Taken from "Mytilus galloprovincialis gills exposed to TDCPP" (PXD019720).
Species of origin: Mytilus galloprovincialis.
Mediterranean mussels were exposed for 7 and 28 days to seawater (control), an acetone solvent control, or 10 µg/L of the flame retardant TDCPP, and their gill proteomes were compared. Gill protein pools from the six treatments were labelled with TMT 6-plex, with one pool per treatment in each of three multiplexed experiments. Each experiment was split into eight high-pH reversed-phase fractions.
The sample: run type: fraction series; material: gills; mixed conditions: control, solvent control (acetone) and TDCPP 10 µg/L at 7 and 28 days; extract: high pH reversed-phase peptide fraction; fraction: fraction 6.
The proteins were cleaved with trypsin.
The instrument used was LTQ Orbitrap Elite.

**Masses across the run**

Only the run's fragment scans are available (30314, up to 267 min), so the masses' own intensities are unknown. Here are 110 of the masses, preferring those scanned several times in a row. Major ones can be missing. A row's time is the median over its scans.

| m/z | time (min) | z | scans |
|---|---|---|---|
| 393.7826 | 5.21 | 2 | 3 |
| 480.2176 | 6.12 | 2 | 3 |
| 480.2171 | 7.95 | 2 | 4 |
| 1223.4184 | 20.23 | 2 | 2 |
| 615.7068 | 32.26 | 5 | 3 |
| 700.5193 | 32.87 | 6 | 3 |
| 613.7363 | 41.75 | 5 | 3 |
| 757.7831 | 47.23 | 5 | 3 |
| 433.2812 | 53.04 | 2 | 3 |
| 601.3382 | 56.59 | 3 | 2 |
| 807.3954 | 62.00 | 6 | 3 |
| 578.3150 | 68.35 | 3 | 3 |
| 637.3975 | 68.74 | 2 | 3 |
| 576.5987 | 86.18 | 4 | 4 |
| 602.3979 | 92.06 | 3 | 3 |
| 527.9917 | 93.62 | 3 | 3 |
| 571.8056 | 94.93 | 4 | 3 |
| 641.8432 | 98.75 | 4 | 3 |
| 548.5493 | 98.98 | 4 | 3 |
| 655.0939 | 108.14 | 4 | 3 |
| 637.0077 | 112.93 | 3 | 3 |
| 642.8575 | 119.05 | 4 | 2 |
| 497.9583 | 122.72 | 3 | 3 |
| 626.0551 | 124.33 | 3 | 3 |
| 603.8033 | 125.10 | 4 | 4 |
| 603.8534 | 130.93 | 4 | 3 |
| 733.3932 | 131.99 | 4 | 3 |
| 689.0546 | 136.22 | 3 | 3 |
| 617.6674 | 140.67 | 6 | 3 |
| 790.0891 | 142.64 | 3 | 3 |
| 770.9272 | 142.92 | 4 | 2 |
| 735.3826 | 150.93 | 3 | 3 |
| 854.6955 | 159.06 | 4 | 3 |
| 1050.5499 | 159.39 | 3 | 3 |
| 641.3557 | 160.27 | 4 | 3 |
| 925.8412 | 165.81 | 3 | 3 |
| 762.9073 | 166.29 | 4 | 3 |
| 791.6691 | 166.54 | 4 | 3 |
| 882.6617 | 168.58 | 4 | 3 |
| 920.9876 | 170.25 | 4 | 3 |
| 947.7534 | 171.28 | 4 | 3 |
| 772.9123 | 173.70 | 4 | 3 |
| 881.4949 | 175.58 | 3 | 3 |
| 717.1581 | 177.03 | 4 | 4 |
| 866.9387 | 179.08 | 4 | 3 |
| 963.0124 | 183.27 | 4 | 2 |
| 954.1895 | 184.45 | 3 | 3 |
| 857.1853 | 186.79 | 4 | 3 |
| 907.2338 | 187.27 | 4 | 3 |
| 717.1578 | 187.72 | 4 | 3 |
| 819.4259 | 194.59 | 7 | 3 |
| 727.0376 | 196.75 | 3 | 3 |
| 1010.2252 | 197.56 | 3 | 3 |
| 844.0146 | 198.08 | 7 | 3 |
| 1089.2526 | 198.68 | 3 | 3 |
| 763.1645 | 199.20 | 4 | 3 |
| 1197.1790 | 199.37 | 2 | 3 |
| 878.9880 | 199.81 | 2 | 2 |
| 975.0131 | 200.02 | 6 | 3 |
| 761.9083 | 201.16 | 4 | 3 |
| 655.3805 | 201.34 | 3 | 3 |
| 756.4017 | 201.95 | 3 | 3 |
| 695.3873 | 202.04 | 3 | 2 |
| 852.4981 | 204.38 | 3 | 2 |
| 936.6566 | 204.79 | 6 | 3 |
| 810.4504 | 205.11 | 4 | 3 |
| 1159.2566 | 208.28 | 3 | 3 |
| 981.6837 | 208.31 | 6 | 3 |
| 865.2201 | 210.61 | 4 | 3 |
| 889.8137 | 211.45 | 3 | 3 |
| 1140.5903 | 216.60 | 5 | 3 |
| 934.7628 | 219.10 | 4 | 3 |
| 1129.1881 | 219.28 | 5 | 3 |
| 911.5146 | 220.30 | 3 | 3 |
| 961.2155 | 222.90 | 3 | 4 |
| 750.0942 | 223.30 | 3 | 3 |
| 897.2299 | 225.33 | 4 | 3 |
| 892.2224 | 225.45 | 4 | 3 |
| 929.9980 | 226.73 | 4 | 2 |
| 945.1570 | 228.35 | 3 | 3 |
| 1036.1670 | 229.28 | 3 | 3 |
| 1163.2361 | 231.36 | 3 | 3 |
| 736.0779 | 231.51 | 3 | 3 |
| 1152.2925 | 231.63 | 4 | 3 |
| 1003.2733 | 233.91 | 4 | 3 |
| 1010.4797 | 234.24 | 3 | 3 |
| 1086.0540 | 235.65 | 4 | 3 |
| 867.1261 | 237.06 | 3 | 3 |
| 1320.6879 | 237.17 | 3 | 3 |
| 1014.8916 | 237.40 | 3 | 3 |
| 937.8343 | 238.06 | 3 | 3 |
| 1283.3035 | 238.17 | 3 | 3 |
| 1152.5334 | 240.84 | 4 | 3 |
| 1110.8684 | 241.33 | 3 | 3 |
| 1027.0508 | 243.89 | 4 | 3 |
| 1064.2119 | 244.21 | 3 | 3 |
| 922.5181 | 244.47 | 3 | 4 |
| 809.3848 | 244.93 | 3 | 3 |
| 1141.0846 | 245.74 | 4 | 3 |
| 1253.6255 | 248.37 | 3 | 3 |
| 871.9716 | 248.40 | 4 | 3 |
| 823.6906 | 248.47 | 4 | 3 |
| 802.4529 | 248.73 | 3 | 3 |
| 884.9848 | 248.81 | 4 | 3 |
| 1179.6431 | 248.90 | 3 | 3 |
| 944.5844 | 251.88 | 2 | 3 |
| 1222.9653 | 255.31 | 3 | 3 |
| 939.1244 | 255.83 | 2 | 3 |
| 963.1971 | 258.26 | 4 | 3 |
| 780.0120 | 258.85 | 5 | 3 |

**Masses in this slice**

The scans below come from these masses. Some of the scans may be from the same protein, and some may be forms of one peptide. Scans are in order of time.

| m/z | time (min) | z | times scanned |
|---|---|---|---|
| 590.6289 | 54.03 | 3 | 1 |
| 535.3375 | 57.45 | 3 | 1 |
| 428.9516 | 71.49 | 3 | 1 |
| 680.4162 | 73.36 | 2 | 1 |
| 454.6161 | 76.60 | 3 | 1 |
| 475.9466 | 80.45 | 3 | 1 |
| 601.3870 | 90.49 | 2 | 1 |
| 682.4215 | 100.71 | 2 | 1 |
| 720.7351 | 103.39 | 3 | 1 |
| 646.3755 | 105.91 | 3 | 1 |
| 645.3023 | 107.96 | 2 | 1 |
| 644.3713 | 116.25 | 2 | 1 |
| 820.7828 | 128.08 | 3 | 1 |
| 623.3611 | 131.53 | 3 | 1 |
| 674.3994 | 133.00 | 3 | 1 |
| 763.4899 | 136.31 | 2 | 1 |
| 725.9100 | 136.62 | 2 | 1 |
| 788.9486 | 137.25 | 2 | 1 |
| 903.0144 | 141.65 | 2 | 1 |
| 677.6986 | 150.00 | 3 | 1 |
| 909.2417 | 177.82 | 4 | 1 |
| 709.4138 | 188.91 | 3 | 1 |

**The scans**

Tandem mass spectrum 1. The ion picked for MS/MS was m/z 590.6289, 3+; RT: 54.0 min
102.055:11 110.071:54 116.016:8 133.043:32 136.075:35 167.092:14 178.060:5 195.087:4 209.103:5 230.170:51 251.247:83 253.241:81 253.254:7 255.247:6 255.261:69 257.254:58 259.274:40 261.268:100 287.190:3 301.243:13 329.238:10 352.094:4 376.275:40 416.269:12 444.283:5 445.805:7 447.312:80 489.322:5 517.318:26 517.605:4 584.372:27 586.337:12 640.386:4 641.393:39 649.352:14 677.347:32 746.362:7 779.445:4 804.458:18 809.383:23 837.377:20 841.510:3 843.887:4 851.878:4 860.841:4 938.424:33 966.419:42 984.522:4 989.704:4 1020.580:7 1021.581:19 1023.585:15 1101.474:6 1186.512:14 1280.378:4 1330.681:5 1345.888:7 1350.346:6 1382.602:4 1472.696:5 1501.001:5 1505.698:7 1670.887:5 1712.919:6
Peaks accounted for:
  376.275 y1
  447.312 y2
  584.372 y3
  641.393 y4
  804.458 y5
  329.238 b1
  416.269 b2
  517.318 b3
  677.347 b4
  837.377 b5
  966.419 b6
  1186.512 b8
  301.243 a1
  489.322 a3
  649.352 a4
  809.383 a5
  938.424 a6
  102.055 immonium E
  110.071 immonium H
  133.043 immonium C(cam)
  136.075 immonium Y
  230.170 intact tag
Ranking:
- [TMT6plex]-VSTC[Carbamidomethyl]C[Carbamidomethyl]EYGHAK[TMT6plex] [0.99]
Protein: DUF4590 domain-containing protein (MGAL_10B080377, A0A8B6GM98)

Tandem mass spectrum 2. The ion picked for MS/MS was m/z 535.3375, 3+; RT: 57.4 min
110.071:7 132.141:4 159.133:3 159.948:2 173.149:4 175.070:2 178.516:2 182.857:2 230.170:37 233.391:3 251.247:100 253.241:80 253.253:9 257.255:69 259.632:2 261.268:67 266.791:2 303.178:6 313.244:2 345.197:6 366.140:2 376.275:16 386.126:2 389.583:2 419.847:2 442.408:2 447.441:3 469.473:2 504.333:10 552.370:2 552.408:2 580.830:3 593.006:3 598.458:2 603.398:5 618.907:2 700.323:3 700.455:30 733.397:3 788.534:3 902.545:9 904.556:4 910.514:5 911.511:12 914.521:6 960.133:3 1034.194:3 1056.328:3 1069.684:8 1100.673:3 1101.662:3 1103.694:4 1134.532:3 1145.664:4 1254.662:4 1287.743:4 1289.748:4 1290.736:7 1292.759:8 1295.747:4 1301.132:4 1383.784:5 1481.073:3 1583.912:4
Peaks accounted for:
  376.275 y1
  504.333 y2
  603.398 y3
  700.455 y4
  902.545 y6
  345.197 b1
  904.556 b4
  1100.673 b6
  230.170 intact tag
Ranking:
- [TMT6plex]-DK[TMT6plex]TTPVQK[TMT6plex] [0.90]
Protein: a variant or close relative of Switch-associated protein 70 (MGAL_10B036835, A0A8B6D610)

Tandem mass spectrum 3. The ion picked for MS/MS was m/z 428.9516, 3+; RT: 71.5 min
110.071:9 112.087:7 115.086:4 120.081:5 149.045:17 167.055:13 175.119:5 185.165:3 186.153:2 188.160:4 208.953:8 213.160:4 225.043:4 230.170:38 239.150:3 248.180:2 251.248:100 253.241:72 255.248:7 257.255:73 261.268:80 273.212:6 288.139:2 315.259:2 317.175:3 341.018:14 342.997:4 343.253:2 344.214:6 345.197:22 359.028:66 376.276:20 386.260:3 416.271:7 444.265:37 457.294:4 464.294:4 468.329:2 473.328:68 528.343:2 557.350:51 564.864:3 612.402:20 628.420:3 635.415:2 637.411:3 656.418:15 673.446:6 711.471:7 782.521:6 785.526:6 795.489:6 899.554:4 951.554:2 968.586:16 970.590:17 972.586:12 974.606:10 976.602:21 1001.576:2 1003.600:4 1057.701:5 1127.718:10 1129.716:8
Peaks accounted for:
  376.276 y1
  473.328 y2
  345.197 b1
  444.265 b2
  557.350 b3
  656.418 b4
  612.402 y3-NH3
  711.471 y4-NH3
  795.489 b5-NH3
  416.271 a2
  628.420 a4
  468.329 internal VLVR
  112.087 immonium R-NH3
  230.170 intact tag
Ranking:
- [TMT6plex]-DVLVRPK[TMT6plex] [0.90]
Protein: GMP reductase (MGAL_10B091823, A0A8B6FDS0)

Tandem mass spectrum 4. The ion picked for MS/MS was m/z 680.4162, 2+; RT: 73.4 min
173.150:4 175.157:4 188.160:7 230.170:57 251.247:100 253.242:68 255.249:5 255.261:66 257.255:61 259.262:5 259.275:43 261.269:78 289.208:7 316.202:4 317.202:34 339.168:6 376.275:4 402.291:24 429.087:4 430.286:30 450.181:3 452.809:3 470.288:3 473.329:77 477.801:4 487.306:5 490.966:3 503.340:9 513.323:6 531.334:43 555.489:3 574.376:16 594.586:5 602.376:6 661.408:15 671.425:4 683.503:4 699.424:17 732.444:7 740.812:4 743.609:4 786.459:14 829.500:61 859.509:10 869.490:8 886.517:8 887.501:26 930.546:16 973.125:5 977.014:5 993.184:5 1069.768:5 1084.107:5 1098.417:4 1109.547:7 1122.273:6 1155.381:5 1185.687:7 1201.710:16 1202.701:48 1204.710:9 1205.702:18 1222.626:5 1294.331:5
Peaks accounted for:
  376.275 y1
  473.329 y2
  574.376 y3
  661.408 y4
  732.444 y5
  829.500 y6
  930.546 y7
  317.202 b1
  430.286 b2
  531.334 b3
  699.424 b5
  786.459 b6
  887.501 b7
  513.323 b3-H2O
  869.490 b7-H2O
  289.208 a1
  402.291 a2
  503.340 a3
  671.425 a5
  859.509 a7
  230.170 intact tag
Ranking:
- [TMT6plex]-SITPASTPK[TMT6plex] [0.99]
Protein: DUF4590 domain-containing protein (MGAL_10B080377, A0A8B6GM98)

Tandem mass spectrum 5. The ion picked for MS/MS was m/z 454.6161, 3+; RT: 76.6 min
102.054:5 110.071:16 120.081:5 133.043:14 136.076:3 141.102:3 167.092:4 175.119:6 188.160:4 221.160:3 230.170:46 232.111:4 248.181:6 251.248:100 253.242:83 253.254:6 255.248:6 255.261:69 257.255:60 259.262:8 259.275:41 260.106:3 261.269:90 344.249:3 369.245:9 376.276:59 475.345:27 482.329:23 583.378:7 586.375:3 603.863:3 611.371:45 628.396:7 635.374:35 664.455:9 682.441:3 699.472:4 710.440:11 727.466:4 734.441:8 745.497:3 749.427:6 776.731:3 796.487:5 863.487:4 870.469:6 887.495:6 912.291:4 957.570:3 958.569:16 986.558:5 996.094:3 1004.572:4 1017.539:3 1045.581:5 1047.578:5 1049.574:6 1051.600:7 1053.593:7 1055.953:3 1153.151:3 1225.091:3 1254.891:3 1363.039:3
Peaks accounted for:
  376.276 y1
  475.345 y2
  635.374 y3
  734.441 y4
  863.487 y5
  628.396 b3
  727.466 b4
  887.495 b5
  986.558 b6
  958.569 y6-H2O
  482.329 b2-NH3
  611.371 b3-NH3
  710.440 b4-NH3
  870.469 b5-NH3
  699.472 a4
  102.054 immonium E
  133.043 immonium C(cam)
  230.170 intact tag
Ranking:
- [TMT6plex]-RLEVC[Carbamidomethyl]VK[TMT6plex] [0.99]
Protein: Uncharacterized protein (MGAL_10B065112, A0A8B6FZZ5)

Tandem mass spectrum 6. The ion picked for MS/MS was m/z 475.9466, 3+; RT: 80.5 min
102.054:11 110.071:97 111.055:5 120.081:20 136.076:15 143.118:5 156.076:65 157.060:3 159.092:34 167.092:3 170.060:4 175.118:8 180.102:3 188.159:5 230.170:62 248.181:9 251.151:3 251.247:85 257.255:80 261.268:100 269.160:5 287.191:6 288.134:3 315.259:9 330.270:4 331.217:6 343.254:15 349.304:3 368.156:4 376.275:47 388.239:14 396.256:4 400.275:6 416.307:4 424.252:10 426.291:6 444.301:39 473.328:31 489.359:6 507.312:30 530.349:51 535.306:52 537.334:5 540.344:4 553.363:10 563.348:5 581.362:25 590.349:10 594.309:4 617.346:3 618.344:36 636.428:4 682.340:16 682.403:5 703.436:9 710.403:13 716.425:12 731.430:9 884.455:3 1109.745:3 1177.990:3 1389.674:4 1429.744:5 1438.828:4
Peaks accounted for:
  376.275 y1
  473.328 y2
  530.349 y3
  716.425 y4
  343.254 b1
  444.301 b2
  581.362 b3
  710.403 b4
  426.291 b2-H2O
  563.348 b3-H2O
  315.259 a1
  416.307 a2
  553.363 a3
  682.403 a4
  368.156 internal THE
  102.054 immonium E
  110.071 immonium H
  159.092 immonium W
  230.170 intact tag
Ranking:
- [TMT6plex]-ITHEWGPK[TMT6plex] [0.99]
Protein: Aspartate dehydrogenase domain-containing protein (MGAL_10B005396, A0A8B6HH92)

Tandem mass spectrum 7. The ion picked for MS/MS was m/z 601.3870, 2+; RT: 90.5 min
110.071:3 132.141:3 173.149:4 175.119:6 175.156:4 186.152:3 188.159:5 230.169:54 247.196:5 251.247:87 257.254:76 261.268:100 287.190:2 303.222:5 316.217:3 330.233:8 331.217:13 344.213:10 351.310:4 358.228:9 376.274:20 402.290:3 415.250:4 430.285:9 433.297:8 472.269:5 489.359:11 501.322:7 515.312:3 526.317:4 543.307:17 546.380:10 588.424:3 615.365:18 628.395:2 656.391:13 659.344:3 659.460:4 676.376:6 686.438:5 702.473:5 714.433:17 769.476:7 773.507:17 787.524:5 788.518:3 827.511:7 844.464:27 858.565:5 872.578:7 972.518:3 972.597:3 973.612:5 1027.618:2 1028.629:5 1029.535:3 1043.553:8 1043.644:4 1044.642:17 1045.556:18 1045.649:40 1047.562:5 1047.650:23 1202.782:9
Peaks accounted for:
  376.274 y1
  433.297 y2
  546.380 y3
  659.460 y4
  330.233 y4++
  787.524 y6
  858.565 y7
  344.213 b1
  415.250 b2
  472.269 b3
  543.307 b4
  656.391 b5
  769.476 b6
  316.217 a1
  515.312 a4
  628.395 a5
  230.169 intact tag
Ranking:
- [TMT6plex]-NAGAIIGK[TMT6plex] [0.90]
Protein: Heterogeneous nuclear ribonucleoprotein K (MGAL_10B008791, A0A8B6C7D8)

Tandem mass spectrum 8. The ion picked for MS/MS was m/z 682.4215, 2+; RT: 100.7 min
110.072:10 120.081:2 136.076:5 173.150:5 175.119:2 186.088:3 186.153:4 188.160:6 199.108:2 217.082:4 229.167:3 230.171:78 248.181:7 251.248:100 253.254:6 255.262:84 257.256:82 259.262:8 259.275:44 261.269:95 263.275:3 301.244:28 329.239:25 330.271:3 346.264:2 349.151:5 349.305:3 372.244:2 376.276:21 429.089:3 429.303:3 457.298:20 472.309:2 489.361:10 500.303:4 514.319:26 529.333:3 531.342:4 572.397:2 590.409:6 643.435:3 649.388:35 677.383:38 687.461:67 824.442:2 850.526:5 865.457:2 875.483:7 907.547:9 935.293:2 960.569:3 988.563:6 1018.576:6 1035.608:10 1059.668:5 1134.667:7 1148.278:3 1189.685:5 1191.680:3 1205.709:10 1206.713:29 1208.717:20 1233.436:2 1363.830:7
Peaks accounted for:
  376.276 y1
  489.361 y2
  590.409 y3
  687.461 y4
  850.526 y5
  907.547 y6
  1035.608 y7
  329.239 b1
  457.298 b2
  514.319 b3
  677.383 b4
  875.483 b6
  988.563 b7
  572.397 y3-H2O
  1018.576 y7-NH3
  301.244 a1
  429.303 a2
  649.388 a4
  960.569 a7
  1363.830 precursor
  349.151 internal QGY
  136.076 immonium Y
  230.171 intact tag
Ranking:
- [TMT6plex]-VQGYPTIK[TMT6plex] [0.99]
Protein: Protein disulfide isomerase family A, member 5 (MGAL_10B034982, A0A8B6H751)

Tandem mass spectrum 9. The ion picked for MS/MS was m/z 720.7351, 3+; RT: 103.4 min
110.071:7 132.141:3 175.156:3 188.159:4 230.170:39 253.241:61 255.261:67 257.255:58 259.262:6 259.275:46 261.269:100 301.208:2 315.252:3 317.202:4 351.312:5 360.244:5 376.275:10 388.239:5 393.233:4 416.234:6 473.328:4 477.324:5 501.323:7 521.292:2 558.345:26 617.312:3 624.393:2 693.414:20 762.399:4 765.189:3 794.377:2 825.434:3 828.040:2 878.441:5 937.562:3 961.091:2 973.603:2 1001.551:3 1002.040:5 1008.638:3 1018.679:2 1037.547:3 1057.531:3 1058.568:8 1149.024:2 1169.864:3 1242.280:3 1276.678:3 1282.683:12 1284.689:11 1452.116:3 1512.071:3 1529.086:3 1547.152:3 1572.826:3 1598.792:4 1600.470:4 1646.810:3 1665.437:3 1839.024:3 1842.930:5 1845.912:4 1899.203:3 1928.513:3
Peaks accounted for:
  376.275 y1
  477.324 y2
  624.393 y3
  1001.551 y6
  1058.568 y7
  301.208 b1
  416.234 b2
  617.312 b4
  388.239 a2
  230.170 intact tag
Ranking:
- [TMT6plex]-ADSNQK[TMT6plex]GEFTFTK[TMT6plex] [0.90]
Protein: Switch-associated protein 70 (MGAL_10B036835, A0A8B6D610)

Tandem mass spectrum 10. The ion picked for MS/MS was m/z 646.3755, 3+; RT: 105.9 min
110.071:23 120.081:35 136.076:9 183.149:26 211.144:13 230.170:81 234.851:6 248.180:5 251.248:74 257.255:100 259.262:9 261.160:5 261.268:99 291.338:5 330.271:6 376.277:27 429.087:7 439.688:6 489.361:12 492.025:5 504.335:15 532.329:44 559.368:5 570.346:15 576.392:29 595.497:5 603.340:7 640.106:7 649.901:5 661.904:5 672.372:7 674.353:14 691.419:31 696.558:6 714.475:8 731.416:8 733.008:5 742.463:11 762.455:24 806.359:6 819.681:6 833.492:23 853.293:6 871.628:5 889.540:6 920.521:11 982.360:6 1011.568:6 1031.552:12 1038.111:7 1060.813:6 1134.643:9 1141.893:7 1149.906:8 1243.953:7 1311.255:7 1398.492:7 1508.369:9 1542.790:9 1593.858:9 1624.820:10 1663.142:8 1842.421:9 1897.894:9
Peaks accounted for:
  376.277 y1
  489.361 y2
  576.392 y3
  691.419 y4
  762.455 y5
  833.492 y6
  920.521 y7
  532.329 b3
  742.463 b5
  889.540 b6
  559.368 y3-NH3
  1031.552 y8-NH3
  504.335 a3
  714.475 a5
  120.081 immonium F
  230.170 intact tag
Ranking:
- SSK[TMT6plex]PIFQSAADSLK[TMT6plex] [0.99]
Protein: Protein disulfide isomerase family A, member 5 (MGAL_10B034982, A0A8B6H751)

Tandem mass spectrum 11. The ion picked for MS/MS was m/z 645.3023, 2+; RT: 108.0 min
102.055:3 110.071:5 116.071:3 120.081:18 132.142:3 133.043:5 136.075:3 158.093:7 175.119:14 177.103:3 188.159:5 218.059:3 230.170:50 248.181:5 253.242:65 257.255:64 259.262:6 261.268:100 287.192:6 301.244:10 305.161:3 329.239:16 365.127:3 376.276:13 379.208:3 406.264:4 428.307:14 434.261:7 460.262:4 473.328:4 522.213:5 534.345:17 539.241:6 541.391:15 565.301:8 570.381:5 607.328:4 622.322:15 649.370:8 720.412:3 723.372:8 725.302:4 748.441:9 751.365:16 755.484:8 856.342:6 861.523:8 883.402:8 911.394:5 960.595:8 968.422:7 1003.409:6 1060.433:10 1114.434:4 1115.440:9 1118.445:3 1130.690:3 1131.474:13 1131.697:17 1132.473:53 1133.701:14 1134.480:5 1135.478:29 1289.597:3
Peaks accounted for:
  175.119 y1
  379.208 y3
  539.241 y4
  725.302 y6
  856.342 y7
  1003.409 y8
  287.192 b1
  434.261 b2
  565.301 b3
  622.322 b4
  751.365 b5
  911.394 b6
  968.422 b7
  158.093 y1-NH3
  305.161 y2-NH3
  522.213 y4-NH3
  406.264 a2
  723.372 a5
  883.402 a6
  1289.597 precursor
  102.055 immonium E
  120.081 immonium F
  133.043 immonium C(cam)
  230.170 intact tag
Ranking:
- [TMT6plex]-GFMGEC[Carbamidomethyl]GFR [0.99]
Protein: alanine transaminase (MGAL_10B047857, A0A8B6EIW3)
Further peaks fit a co-eluting peptide: [TMT6plex]-VVLVDGTK[TMT6plex], 2+, precursor 644.92. Ions: y1 376.276, b2 428.307, y3 534.345, b3 541.391, y4 649.370, y5 748.441, b5 755.484, y6 861.523, y7 960.595

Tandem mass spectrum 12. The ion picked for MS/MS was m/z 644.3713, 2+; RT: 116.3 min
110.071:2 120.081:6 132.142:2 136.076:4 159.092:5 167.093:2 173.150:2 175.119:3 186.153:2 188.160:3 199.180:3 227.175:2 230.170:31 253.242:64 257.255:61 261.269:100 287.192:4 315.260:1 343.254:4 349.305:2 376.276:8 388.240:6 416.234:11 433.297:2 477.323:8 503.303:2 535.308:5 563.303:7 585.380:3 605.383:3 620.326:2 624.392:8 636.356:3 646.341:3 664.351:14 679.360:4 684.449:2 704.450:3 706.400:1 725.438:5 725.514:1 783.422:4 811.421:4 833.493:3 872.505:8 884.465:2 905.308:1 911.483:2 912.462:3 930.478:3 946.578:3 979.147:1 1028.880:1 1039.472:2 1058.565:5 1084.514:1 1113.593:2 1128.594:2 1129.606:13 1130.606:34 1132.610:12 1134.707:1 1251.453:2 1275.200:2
Relative to scan 9, the neutral mass is about 872.46 Da lighter. Shared peaks include that scan's y1, y2 and y3.
Peaks accounted for:
  376.276 y1
  477.323 y2
  624.392 y3
  725.438 y4
  872.505 y5
  287.192 b1
  416.234 b2
  563.303 b3
  664.351 b4
  811.421 b5
  912.462 b6
  646.341 b4-H2O
  388.240 a2
  535.308 a3
  636.356 a4
  783.422 a5
  120.081 immonium F
  230.170 intact tag
Ranking:
- [TMT6plex]-GEFTFTK[TMT6plex] [0.99]
Protein: Switch-associated protein 70 (MGAL_10B036835, A0A8B6D610)
Further peaks fit a co-eluting peptide: [TMT6plex]-LLEVGATK[TMT6plex], 2+, precursor 644.92. Ions: b3 585.380, y4 605.383, b4 684.449, y5 704.450, y6 833.493, y7 946.578

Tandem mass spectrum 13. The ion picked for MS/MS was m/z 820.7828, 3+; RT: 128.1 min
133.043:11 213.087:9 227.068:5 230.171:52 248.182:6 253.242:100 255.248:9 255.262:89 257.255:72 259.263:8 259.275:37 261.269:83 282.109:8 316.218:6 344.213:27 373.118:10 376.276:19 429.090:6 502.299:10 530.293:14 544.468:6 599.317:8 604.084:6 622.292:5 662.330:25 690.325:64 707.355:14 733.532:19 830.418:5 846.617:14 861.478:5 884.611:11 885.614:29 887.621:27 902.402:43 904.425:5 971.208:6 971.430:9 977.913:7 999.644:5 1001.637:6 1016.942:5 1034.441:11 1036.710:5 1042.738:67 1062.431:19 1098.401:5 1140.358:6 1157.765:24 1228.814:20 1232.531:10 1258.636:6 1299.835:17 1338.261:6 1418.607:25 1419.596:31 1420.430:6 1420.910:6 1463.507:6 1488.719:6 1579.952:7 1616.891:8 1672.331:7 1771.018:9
Peaks accounted for:
  376.276 y1
  733.532 y2
  846.617 y3
  1042.738 y5
  1157.765 y6
  1228.814 y7
  1299.835 y8
  1771.018 y12
  344.213 b1
  530.293 b2
  690.325 b3
  902.402 b5
  1062.431 b6
  1232.531 b8
  1418.607 b10
  316.218 a1
  502.299 a2
  662.330 a3
  1034.441 a6
  373.118 internal C[Carbamidomethyl]PD
  133.043 immonium C(cam)
  230.171 intact tag
Ranking:
- [TMT6plex]-NWC[Carbamidomethyl]PDC[Carbamidomethyl]VAADPVIK[TMT6plex]K[TMT6plex] [0.99]
Protein: Thioredoxin domain-containing protein 17 (MGAL_10B091914, A0A8B6C797)

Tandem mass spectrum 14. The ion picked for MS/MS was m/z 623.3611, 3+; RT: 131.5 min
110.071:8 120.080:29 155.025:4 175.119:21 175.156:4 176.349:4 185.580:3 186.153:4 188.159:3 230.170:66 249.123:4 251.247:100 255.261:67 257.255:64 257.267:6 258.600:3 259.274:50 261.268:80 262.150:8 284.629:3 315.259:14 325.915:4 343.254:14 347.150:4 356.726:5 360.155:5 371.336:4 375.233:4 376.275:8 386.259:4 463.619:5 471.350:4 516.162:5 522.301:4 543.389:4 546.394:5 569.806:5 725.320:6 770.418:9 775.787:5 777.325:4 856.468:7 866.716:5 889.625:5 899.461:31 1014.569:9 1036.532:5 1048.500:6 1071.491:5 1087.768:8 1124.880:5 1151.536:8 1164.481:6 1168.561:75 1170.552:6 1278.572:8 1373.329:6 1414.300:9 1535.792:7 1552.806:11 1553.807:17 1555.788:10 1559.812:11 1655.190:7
Peaks accounted for:
  175.119 y1
  262.150 y2
  375.233 y3
  522.301 y4
  770.418 y6
  899.461 y7
  1168.561 y10
  343.254 b1
  1151.536 y10-NH3
  315.259 a1
  120.080 immonium F
  230.170 intact tag
Ranking:
- [TMT6plex]-IK[TMT6plex]PGDEFTFISR [0.99]
Protein: DUF4590 domain-containing protein (MGAL_10B080377, A0A8B6GM98)

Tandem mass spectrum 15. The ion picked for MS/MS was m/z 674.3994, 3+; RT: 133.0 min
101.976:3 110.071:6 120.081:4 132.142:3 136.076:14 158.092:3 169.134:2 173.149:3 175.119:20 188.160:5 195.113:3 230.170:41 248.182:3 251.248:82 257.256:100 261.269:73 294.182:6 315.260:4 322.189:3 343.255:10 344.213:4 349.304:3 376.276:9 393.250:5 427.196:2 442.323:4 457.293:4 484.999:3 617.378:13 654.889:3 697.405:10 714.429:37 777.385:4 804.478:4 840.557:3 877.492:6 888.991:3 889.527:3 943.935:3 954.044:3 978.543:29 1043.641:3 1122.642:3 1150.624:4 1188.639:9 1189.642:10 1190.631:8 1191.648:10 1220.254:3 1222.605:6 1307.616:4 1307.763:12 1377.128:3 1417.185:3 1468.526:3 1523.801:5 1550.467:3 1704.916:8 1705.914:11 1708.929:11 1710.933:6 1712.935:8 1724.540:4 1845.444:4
Peaks accounted for:
  175.119 y1
  322.189 y2
  617.378 y5
  714.429 y6
  877.492 y7
  978.543 y8
  1222.605 y10
  343.255 b1
  442.323 b2
  1043.641 b5
  1307.763 b7
  158.092 y1-NH3
  697.405 y6-NH3
  315.260 a1
  294.182 internal PPV
  393.250 internal PPVV
  120.081 immonium F
  136.076 immonium Y
  230.170 intact tag
Ranking:
- [TMT6plex]-LVK[TMT6plex]EDTYPPVVFR [0.99]
Protein: a variant or close relative of Switch-associated protein 70 (MGAL_10B036835, A0A8B6D610)

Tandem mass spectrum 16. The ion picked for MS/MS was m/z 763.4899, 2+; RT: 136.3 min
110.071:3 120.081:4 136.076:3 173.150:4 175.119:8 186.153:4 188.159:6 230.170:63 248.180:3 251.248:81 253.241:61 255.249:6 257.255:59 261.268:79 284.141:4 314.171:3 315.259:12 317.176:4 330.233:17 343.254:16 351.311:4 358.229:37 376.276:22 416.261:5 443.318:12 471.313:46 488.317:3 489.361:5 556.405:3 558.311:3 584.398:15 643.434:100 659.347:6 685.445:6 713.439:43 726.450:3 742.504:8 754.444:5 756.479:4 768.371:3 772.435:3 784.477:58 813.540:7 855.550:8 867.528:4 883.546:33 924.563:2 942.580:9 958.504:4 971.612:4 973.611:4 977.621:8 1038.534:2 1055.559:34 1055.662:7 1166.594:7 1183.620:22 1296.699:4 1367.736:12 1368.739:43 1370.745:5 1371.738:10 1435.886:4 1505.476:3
Peaks accounted for:
  376.276 y1
  489.361 y2
  643.434 y4
  742.504 y5
  813.540 y6
  942.580 y7
  1055.662 y8
  358.229 b1
  471.313 b2
  584.398 b3
  713.439 b4
  784.477 b5
  883.546 b6
  924.563 y7-H2O
  330.233 a1
  443.318 a2
  556.405 a3
  685.445 a4
  756.479 a5
  855.550 a6
  314.171 internal IEA
  230.170 intact tag
Ranking:
- [TMT6plex]-QIIEAVPGIK[TMT6plex] [0.99]
Protein: GMP reductase (MGAL_10B091823, A0A8B6FDS0)

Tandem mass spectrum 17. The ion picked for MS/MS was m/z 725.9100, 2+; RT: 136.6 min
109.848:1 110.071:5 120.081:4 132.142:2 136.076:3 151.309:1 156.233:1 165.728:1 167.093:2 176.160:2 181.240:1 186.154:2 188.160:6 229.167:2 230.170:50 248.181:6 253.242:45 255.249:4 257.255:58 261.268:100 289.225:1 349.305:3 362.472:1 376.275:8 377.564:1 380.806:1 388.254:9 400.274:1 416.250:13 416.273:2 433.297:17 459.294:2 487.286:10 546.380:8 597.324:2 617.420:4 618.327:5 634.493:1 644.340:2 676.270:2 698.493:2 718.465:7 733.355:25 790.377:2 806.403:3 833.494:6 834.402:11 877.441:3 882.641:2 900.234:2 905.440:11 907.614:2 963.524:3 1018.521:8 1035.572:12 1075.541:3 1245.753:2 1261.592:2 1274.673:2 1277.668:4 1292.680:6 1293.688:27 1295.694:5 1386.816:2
Peaks accounted for:
  376.275 y1
  433.297 y2
  546.380 y3
  617.420 y4
  718.465 y5
  833.494 y6
  1035.572 y8
  416.250 b1
  487.286 b2
  618.327 b3
  733.355 b4
  834.402 b5
  905.440 b6
  1018.521 b7
  1075.541 b8
  416.273 y2-NH3
  388.254 a1
  459.294 a2
  806.403 a5
  877.441 a6
  230.170 intact tag
Ranking:
- [TMT6plex]-WAMDTAIGK[TMT6plex] [0.99]
Protein: Uncharacterized protein (MGAL_10B048330, A0A8B6EH19)

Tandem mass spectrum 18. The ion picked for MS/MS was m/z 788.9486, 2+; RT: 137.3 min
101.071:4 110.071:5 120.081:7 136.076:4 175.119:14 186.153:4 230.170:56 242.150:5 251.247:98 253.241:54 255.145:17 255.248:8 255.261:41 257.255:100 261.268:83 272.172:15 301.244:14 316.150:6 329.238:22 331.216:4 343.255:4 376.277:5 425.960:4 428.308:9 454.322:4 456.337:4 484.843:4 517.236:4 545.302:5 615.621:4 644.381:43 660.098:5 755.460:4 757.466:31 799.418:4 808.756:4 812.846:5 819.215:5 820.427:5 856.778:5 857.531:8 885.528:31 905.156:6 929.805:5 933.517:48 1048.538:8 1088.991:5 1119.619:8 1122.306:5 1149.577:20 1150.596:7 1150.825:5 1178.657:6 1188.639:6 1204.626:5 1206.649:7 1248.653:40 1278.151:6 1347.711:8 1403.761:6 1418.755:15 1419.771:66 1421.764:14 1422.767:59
Peaks accounted for: none
Ranking: unknown

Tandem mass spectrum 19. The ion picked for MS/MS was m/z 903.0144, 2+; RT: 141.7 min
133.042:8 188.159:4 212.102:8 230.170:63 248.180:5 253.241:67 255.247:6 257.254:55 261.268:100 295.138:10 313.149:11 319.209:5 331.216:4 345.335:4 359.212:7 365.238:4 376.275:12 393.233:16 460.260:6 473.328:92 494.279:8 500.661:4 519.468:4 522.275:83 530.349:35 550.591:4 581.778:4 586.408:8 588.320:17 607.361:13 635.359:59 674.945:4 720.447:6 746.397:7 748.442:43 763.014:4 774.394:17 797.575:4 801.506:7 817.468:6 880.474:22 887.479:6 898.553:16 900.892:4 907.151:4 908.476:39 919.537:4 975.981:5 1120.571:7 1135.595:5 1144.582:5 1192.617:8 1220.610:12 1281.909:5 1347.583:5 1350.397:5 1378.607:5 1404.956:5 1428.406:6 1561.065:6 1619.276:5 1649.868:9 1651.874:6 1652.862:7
Peaks accounted for:
  376.275 y1
  530.349 y3
  359.212 b1
  460.260 b2
  588.320 b3
  774.394 b4
  887.479 b5
  1144.582 b8-H2O
  331.216 a1
  746.397 a4
  230.170 intact tag
Ranking:
- [TMT6plex]-ETQWLSSTIPGK[TMT6plex] [0.80]
- [TMT6plex]-ETQWLSSTIGPK[TMT6plex] [0.10]
Two adjacent residues could be the other way round.
Protein: Switch-associated protein 70 (MGAL_10B036835, A0A8B6D610), if the peptide is right
Further peaks fit a co-eluting peptide: [TMT6plex]-YEILC[Carbamidomethyl]PNTIPK[TMT6plex], 2+, precursor 903.52. Ions: y2 473.328, b2 522.275, y3 586.408, b3 635.359, b4 748.442, y5 801.506, y6 898.553, b5 908.476, b8 1220.610

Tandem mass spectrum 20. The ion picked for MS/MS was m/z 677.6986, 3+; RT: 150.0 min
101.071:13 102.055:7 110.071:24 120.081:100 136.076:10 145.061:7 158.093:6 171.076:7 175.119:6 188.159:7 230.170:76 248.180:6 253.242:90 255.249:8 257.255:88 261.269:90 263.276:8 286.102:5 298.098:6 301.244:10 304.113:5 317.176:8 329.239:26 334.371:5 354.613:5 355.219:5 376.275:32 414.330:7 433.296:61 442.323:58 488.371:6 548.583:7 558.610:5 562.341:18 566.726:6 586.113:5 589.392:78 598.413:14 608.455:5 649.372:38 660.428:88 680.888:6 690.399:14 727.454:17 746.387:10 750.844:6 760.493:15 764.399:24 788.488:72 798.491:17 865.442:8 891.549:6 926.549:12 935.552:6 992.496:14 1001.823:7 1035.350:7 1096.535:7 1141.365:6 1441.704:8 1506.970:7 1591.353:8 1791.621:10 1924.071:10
Peaks accounted for:
  376.275 y1
  433.296 y2
  562.341 y3
  649.372 y4
  764.399 y5
  865.442 y6
  1096.535 y9
  329.239 b1
  442.323 b2
  589.392 b3
  660.428 b4
  788.488 b5
  935.552 b6
  746.387 y5-H2O
  301.244 a1
  414.330 a2
  760.493 a5
  145.061 internal SG
  286.102 internal STD-H2O
  304.113 internal STD
  101.071 immonium Q
  102.055 immonium E
  120.081 immonium F
  230.170 intact tag
Ranking:
- [TMT6plex]-VIFAQFSGSTDSEGK[TMT6plex] [0.99]
Protein: Thioredoxin domain-containing protein 17 (MGAL_10B091914, A0A8B6C797)

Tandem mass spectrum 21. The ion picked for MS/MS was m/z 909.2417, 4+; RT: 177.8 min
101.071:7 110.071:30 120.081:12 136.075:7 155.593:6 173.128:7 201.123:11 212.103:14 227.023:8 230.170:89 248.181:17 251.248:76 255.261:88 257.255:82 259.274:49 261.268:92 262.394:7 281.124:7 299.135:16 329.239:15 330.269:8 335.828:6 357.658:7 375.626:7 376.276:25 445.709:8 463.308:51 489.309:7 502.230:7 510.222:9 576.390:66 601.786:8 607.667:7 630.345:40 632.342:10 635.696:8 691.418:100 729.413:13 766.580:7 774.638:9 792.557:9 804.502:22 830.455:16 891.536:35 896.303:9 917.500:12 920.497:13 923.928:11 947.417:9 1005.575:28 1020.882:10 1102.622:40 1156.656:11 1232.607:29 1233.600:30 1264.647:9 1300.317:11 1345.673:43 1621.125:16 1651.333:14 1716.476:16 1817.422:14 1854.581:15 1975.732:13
Peaks accounted for:
  376.276 y1
  463.308 y2
  576.390 y3
  691.418 y4
  804.502 y5
  891.536 y6
  1005.575 y7
  1102.622 y8
  329.239 b1
  630.345 b3
  729.413 b4
  830.455 b5
  917.500 b6
  1232.607 b9
  1345.673 b10
  920.497 b12++
  1156.656 y9-NH3
  173.128 internal VT-CO
  201.123 internal VT
  212.103 internal PN
  281.124 internal PNS-H2O
  299.135 internal PNS
  502.230 internal WDVT
  110.071 immonium H
  120.081 immonium F
  230.170 intact tag
  1233.600 b9 isotope
Ranking:
- [TMT6plex]-VWDVTSGEEIHK[TMT6plex]FEFPTAPNSIDISK[TMT6plex] [0.99]
Protein: Serine-threonine kinase receptor-associated protein (MGAL_10B036126, A0A8B6CJ13)

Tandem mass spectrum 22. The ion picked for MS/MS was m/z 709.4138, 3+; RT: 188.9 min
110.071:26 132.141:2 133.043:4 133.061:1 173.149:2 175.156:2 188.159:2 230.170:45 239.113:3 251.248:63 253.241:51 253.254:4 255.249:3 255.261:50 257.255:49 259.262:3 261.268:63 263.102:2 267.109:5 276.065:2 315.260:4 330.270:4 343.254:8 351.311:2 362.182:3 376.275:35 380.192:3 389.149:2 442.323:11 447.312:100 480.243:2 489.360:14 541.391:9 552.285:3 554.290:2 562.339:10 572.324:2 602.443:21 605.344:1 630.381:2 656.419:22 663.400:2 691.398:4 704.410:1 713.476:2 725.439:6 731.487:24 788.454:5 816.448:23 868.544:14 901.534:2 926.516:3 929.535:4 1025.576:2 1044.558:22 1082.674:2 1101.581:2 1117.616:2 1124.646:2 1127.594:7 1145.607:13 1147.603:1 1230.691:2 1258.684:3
Peaks accounted for:
  376.275 y1
  489.360 y2
  602.443 y3
  731.487 y4
  868.544 y5
  1082.674 y7
  343.254 b1
  442.323 b2
  541.391 b3
  656.419 b4
  816.448 b5
  929.535 b6
  1044.558 b7
  1145.607 b8
  1258.684 b9
  713.476 y4-H2O
  1127.594 b8-H2O
  315.260 a1
  788.454 a5
  901.534 a6
  1117.616 a8
  1230.691 a9
  362.182 internal IHE-H2O
  380.192 internal IHE
  389.149 internal DC[Carbamidomethyl]I
  110.071 immonium H
  133.043 immonium C(cam)
  230.170 intact tag
Ranking:
- [TMT6plex]-IVVDC[Carbamidomethyl]IDTIHELLK[TMT6plex] [0.99]
Protein: Heterogeneous nuclear ribonucleoprotein K (MGAL_10B008791, A0A8B6C7D8)

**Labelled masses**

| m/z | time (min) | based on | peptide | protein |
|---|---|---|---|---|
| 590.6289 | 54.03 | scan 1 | [TMT6plex]-VSTC[Carbamidomethyl]C[Carbamidomethyl]EYGHAK[TMT6plex] | DUF4590 domain-containing protein (A0A8B6GM98) |
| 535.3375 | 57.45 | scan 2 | [TMT6plex]-DK[TMT6plex]TTPVQK[TMT6plex] | a variant or close relative of Switch-associated protein 70 (A0A8B6D610) |
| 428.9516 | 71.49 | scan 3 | [TMT6plex]-DVLVRPK[TMT6plex] | GMP reductase (A0A8B6FDS0) |
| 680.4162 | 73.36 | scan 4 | [TMT6plex]-SITPASTPK[TMT6plex] | DUF4590 domain-containing protein (A0A8B6GM98) |
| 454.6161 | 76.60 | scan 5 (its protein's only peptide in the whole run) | [TMT6plex]-RLEVC[Carbamidomethyl]VK[TMT6plex] | Uncharacterized protein (A0A8B6FZZ5) (rests on one peptide) |
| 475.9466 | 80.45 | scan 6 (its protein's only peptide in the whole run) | [TMT6plex]-ITHEWGPK[TMT6plex] | Aspartate dehydrogenase domain-containing protein (A0A8B6HH92) (rests on one peptide) |
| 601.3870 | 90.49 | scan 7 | [TMT6plex]-NAGAIIGK[TMT6plex] | Heterogeneous nuclear ribonucleoprotein K (A0A8B6C7D8) |
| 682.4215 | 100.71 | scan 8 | [TMT6plex]-VQGYPTIK[TMT6plex] | Protein disulfide isomerase family A, member 5 (A0A8B6H751) |
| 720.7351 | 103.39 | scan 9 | [TMT6plex]-ADSNQK[TMT6plex]GEFTFTK[TMT6plex] | Switch-associated protein 70 (A0A8B6D610) |
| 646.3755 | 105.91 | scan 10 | SSK[TMT6plex]PIFQSAADSLK[TMT6plex] | Protein disulfide isomerase family A, member 5 (A0A8B6H751) |
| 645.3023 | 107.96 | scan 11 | [TMT6plex]-GFMGEC[Carbamidomethyl]GFR | alanine transaminase (A0A8B6EIW3) |
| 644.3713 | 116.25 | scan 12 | [TMT6plex]-GEFTFTK[TMT6plex] | Switch-associated protein 70 (A0A8B6D610) |
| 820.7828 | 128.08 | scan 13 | [TMT6plex]-NWC[Carbamidomethyl]PDC[Carbamidomethyl]VAADPVIK[TMT6plex]K[TMT6plex] | Thioredoxin domain-containing protein 17 (A0A8B6C797) |
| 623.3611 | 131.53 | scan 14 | [TMT6plex]-IK[TMT6plex]PGDEFTFISR | DUF4590 domain-containing protein (A0A8B6GM98) |
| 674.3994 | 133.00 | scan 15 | [TMT6plex]-LVK[TMT6plex]EDTYPPVVFR | a variant or close relative of Switch-associated protein 70 (A0A8B6D610) |
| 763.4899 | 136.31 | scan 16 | [TMT6plex]-QIIEAVPGIK[TMT6plex] | GMP reductase (A0A8B6FDS0) |
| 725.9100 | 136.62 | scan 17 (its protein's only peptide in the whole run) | [TMT6plex]-WAMDTAIGK[TMT6plex] | Uncharacterized protein (A0A8B6EH19) (rests on one peptide) |
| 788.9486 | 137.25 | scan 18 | unlabelled | - |
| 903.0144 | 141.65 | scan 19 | [TMT6plex]-ETQWLSSTIPGK[TMT6plex] (uncertain) | Switch-associated protein 70 (A0A8B6D610), if the peptide is right |
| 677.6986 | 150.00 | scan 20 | [TMT6plex]-VIFAQFSGSTDSEGK[TMT6plex] | Thioredoxin domain-containing protein 17 (A0A8B6C797) |
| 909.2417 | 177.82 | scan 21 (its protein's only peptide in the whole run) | [TMT6plex]-VWDVTSGEEIHK[TMT6plex]FEFPTAPNSIDISK[TMT6plex] | Serine-threonine kinase receptor-associated protein (A0A8B6CJ13) (rests on one peptide) |
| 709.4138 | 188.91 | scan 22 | [TMT6plex]-IVVDC[Carbamidomethyl]IDTIHELLK[TMT6plex] | Heterogeneous nuclear ribonucleoprotein K (A0A8B6C7D8) |

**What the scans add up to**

- Scans 1, 4 and 14: 3 peptides of DUF4590 domain-containing protein (MGAL_10B080377, A0A8B6GM98). These scans cover residues 557-568, 589-599 and 1114-1122 of its 1731 residues.
- Scans 2, 9, 12 and 15: 4 peptides of Switch-associated protein 70 (MGAL_10B036835, A0A8B6D610) or of its close relatives. Scan 19 may belong here too.
- Scans 3 and 16: 2 peptides of GMP reductase (MGAL_10B091823, A0A8B6FDS0). These scans cover residues 14-20 and 131-140 of its 322 residues.
- Scans 7 and 22: 2 peptides of Heterogeneous nuclear ribonucleoprotein K (MGAL_10B008791, A0A8B6C7D8). These scans cover residues 44-51 and 168-181 of its 491 residues.
- Scans 8 and 10: 2 peptides of Protein disulfide isomerase family A, member 5 (MGAL_10B034982, A0A8B6H751). These scans cover residues 258-265 and 344-357 of its 422 residues.
- Scans 13 and 20: 2 peptides of Thioredoxin domain-containing protein 17 (MGAL_10B091914, A0A8B6C797). These scans cover residues 24-53 of its 124 residues.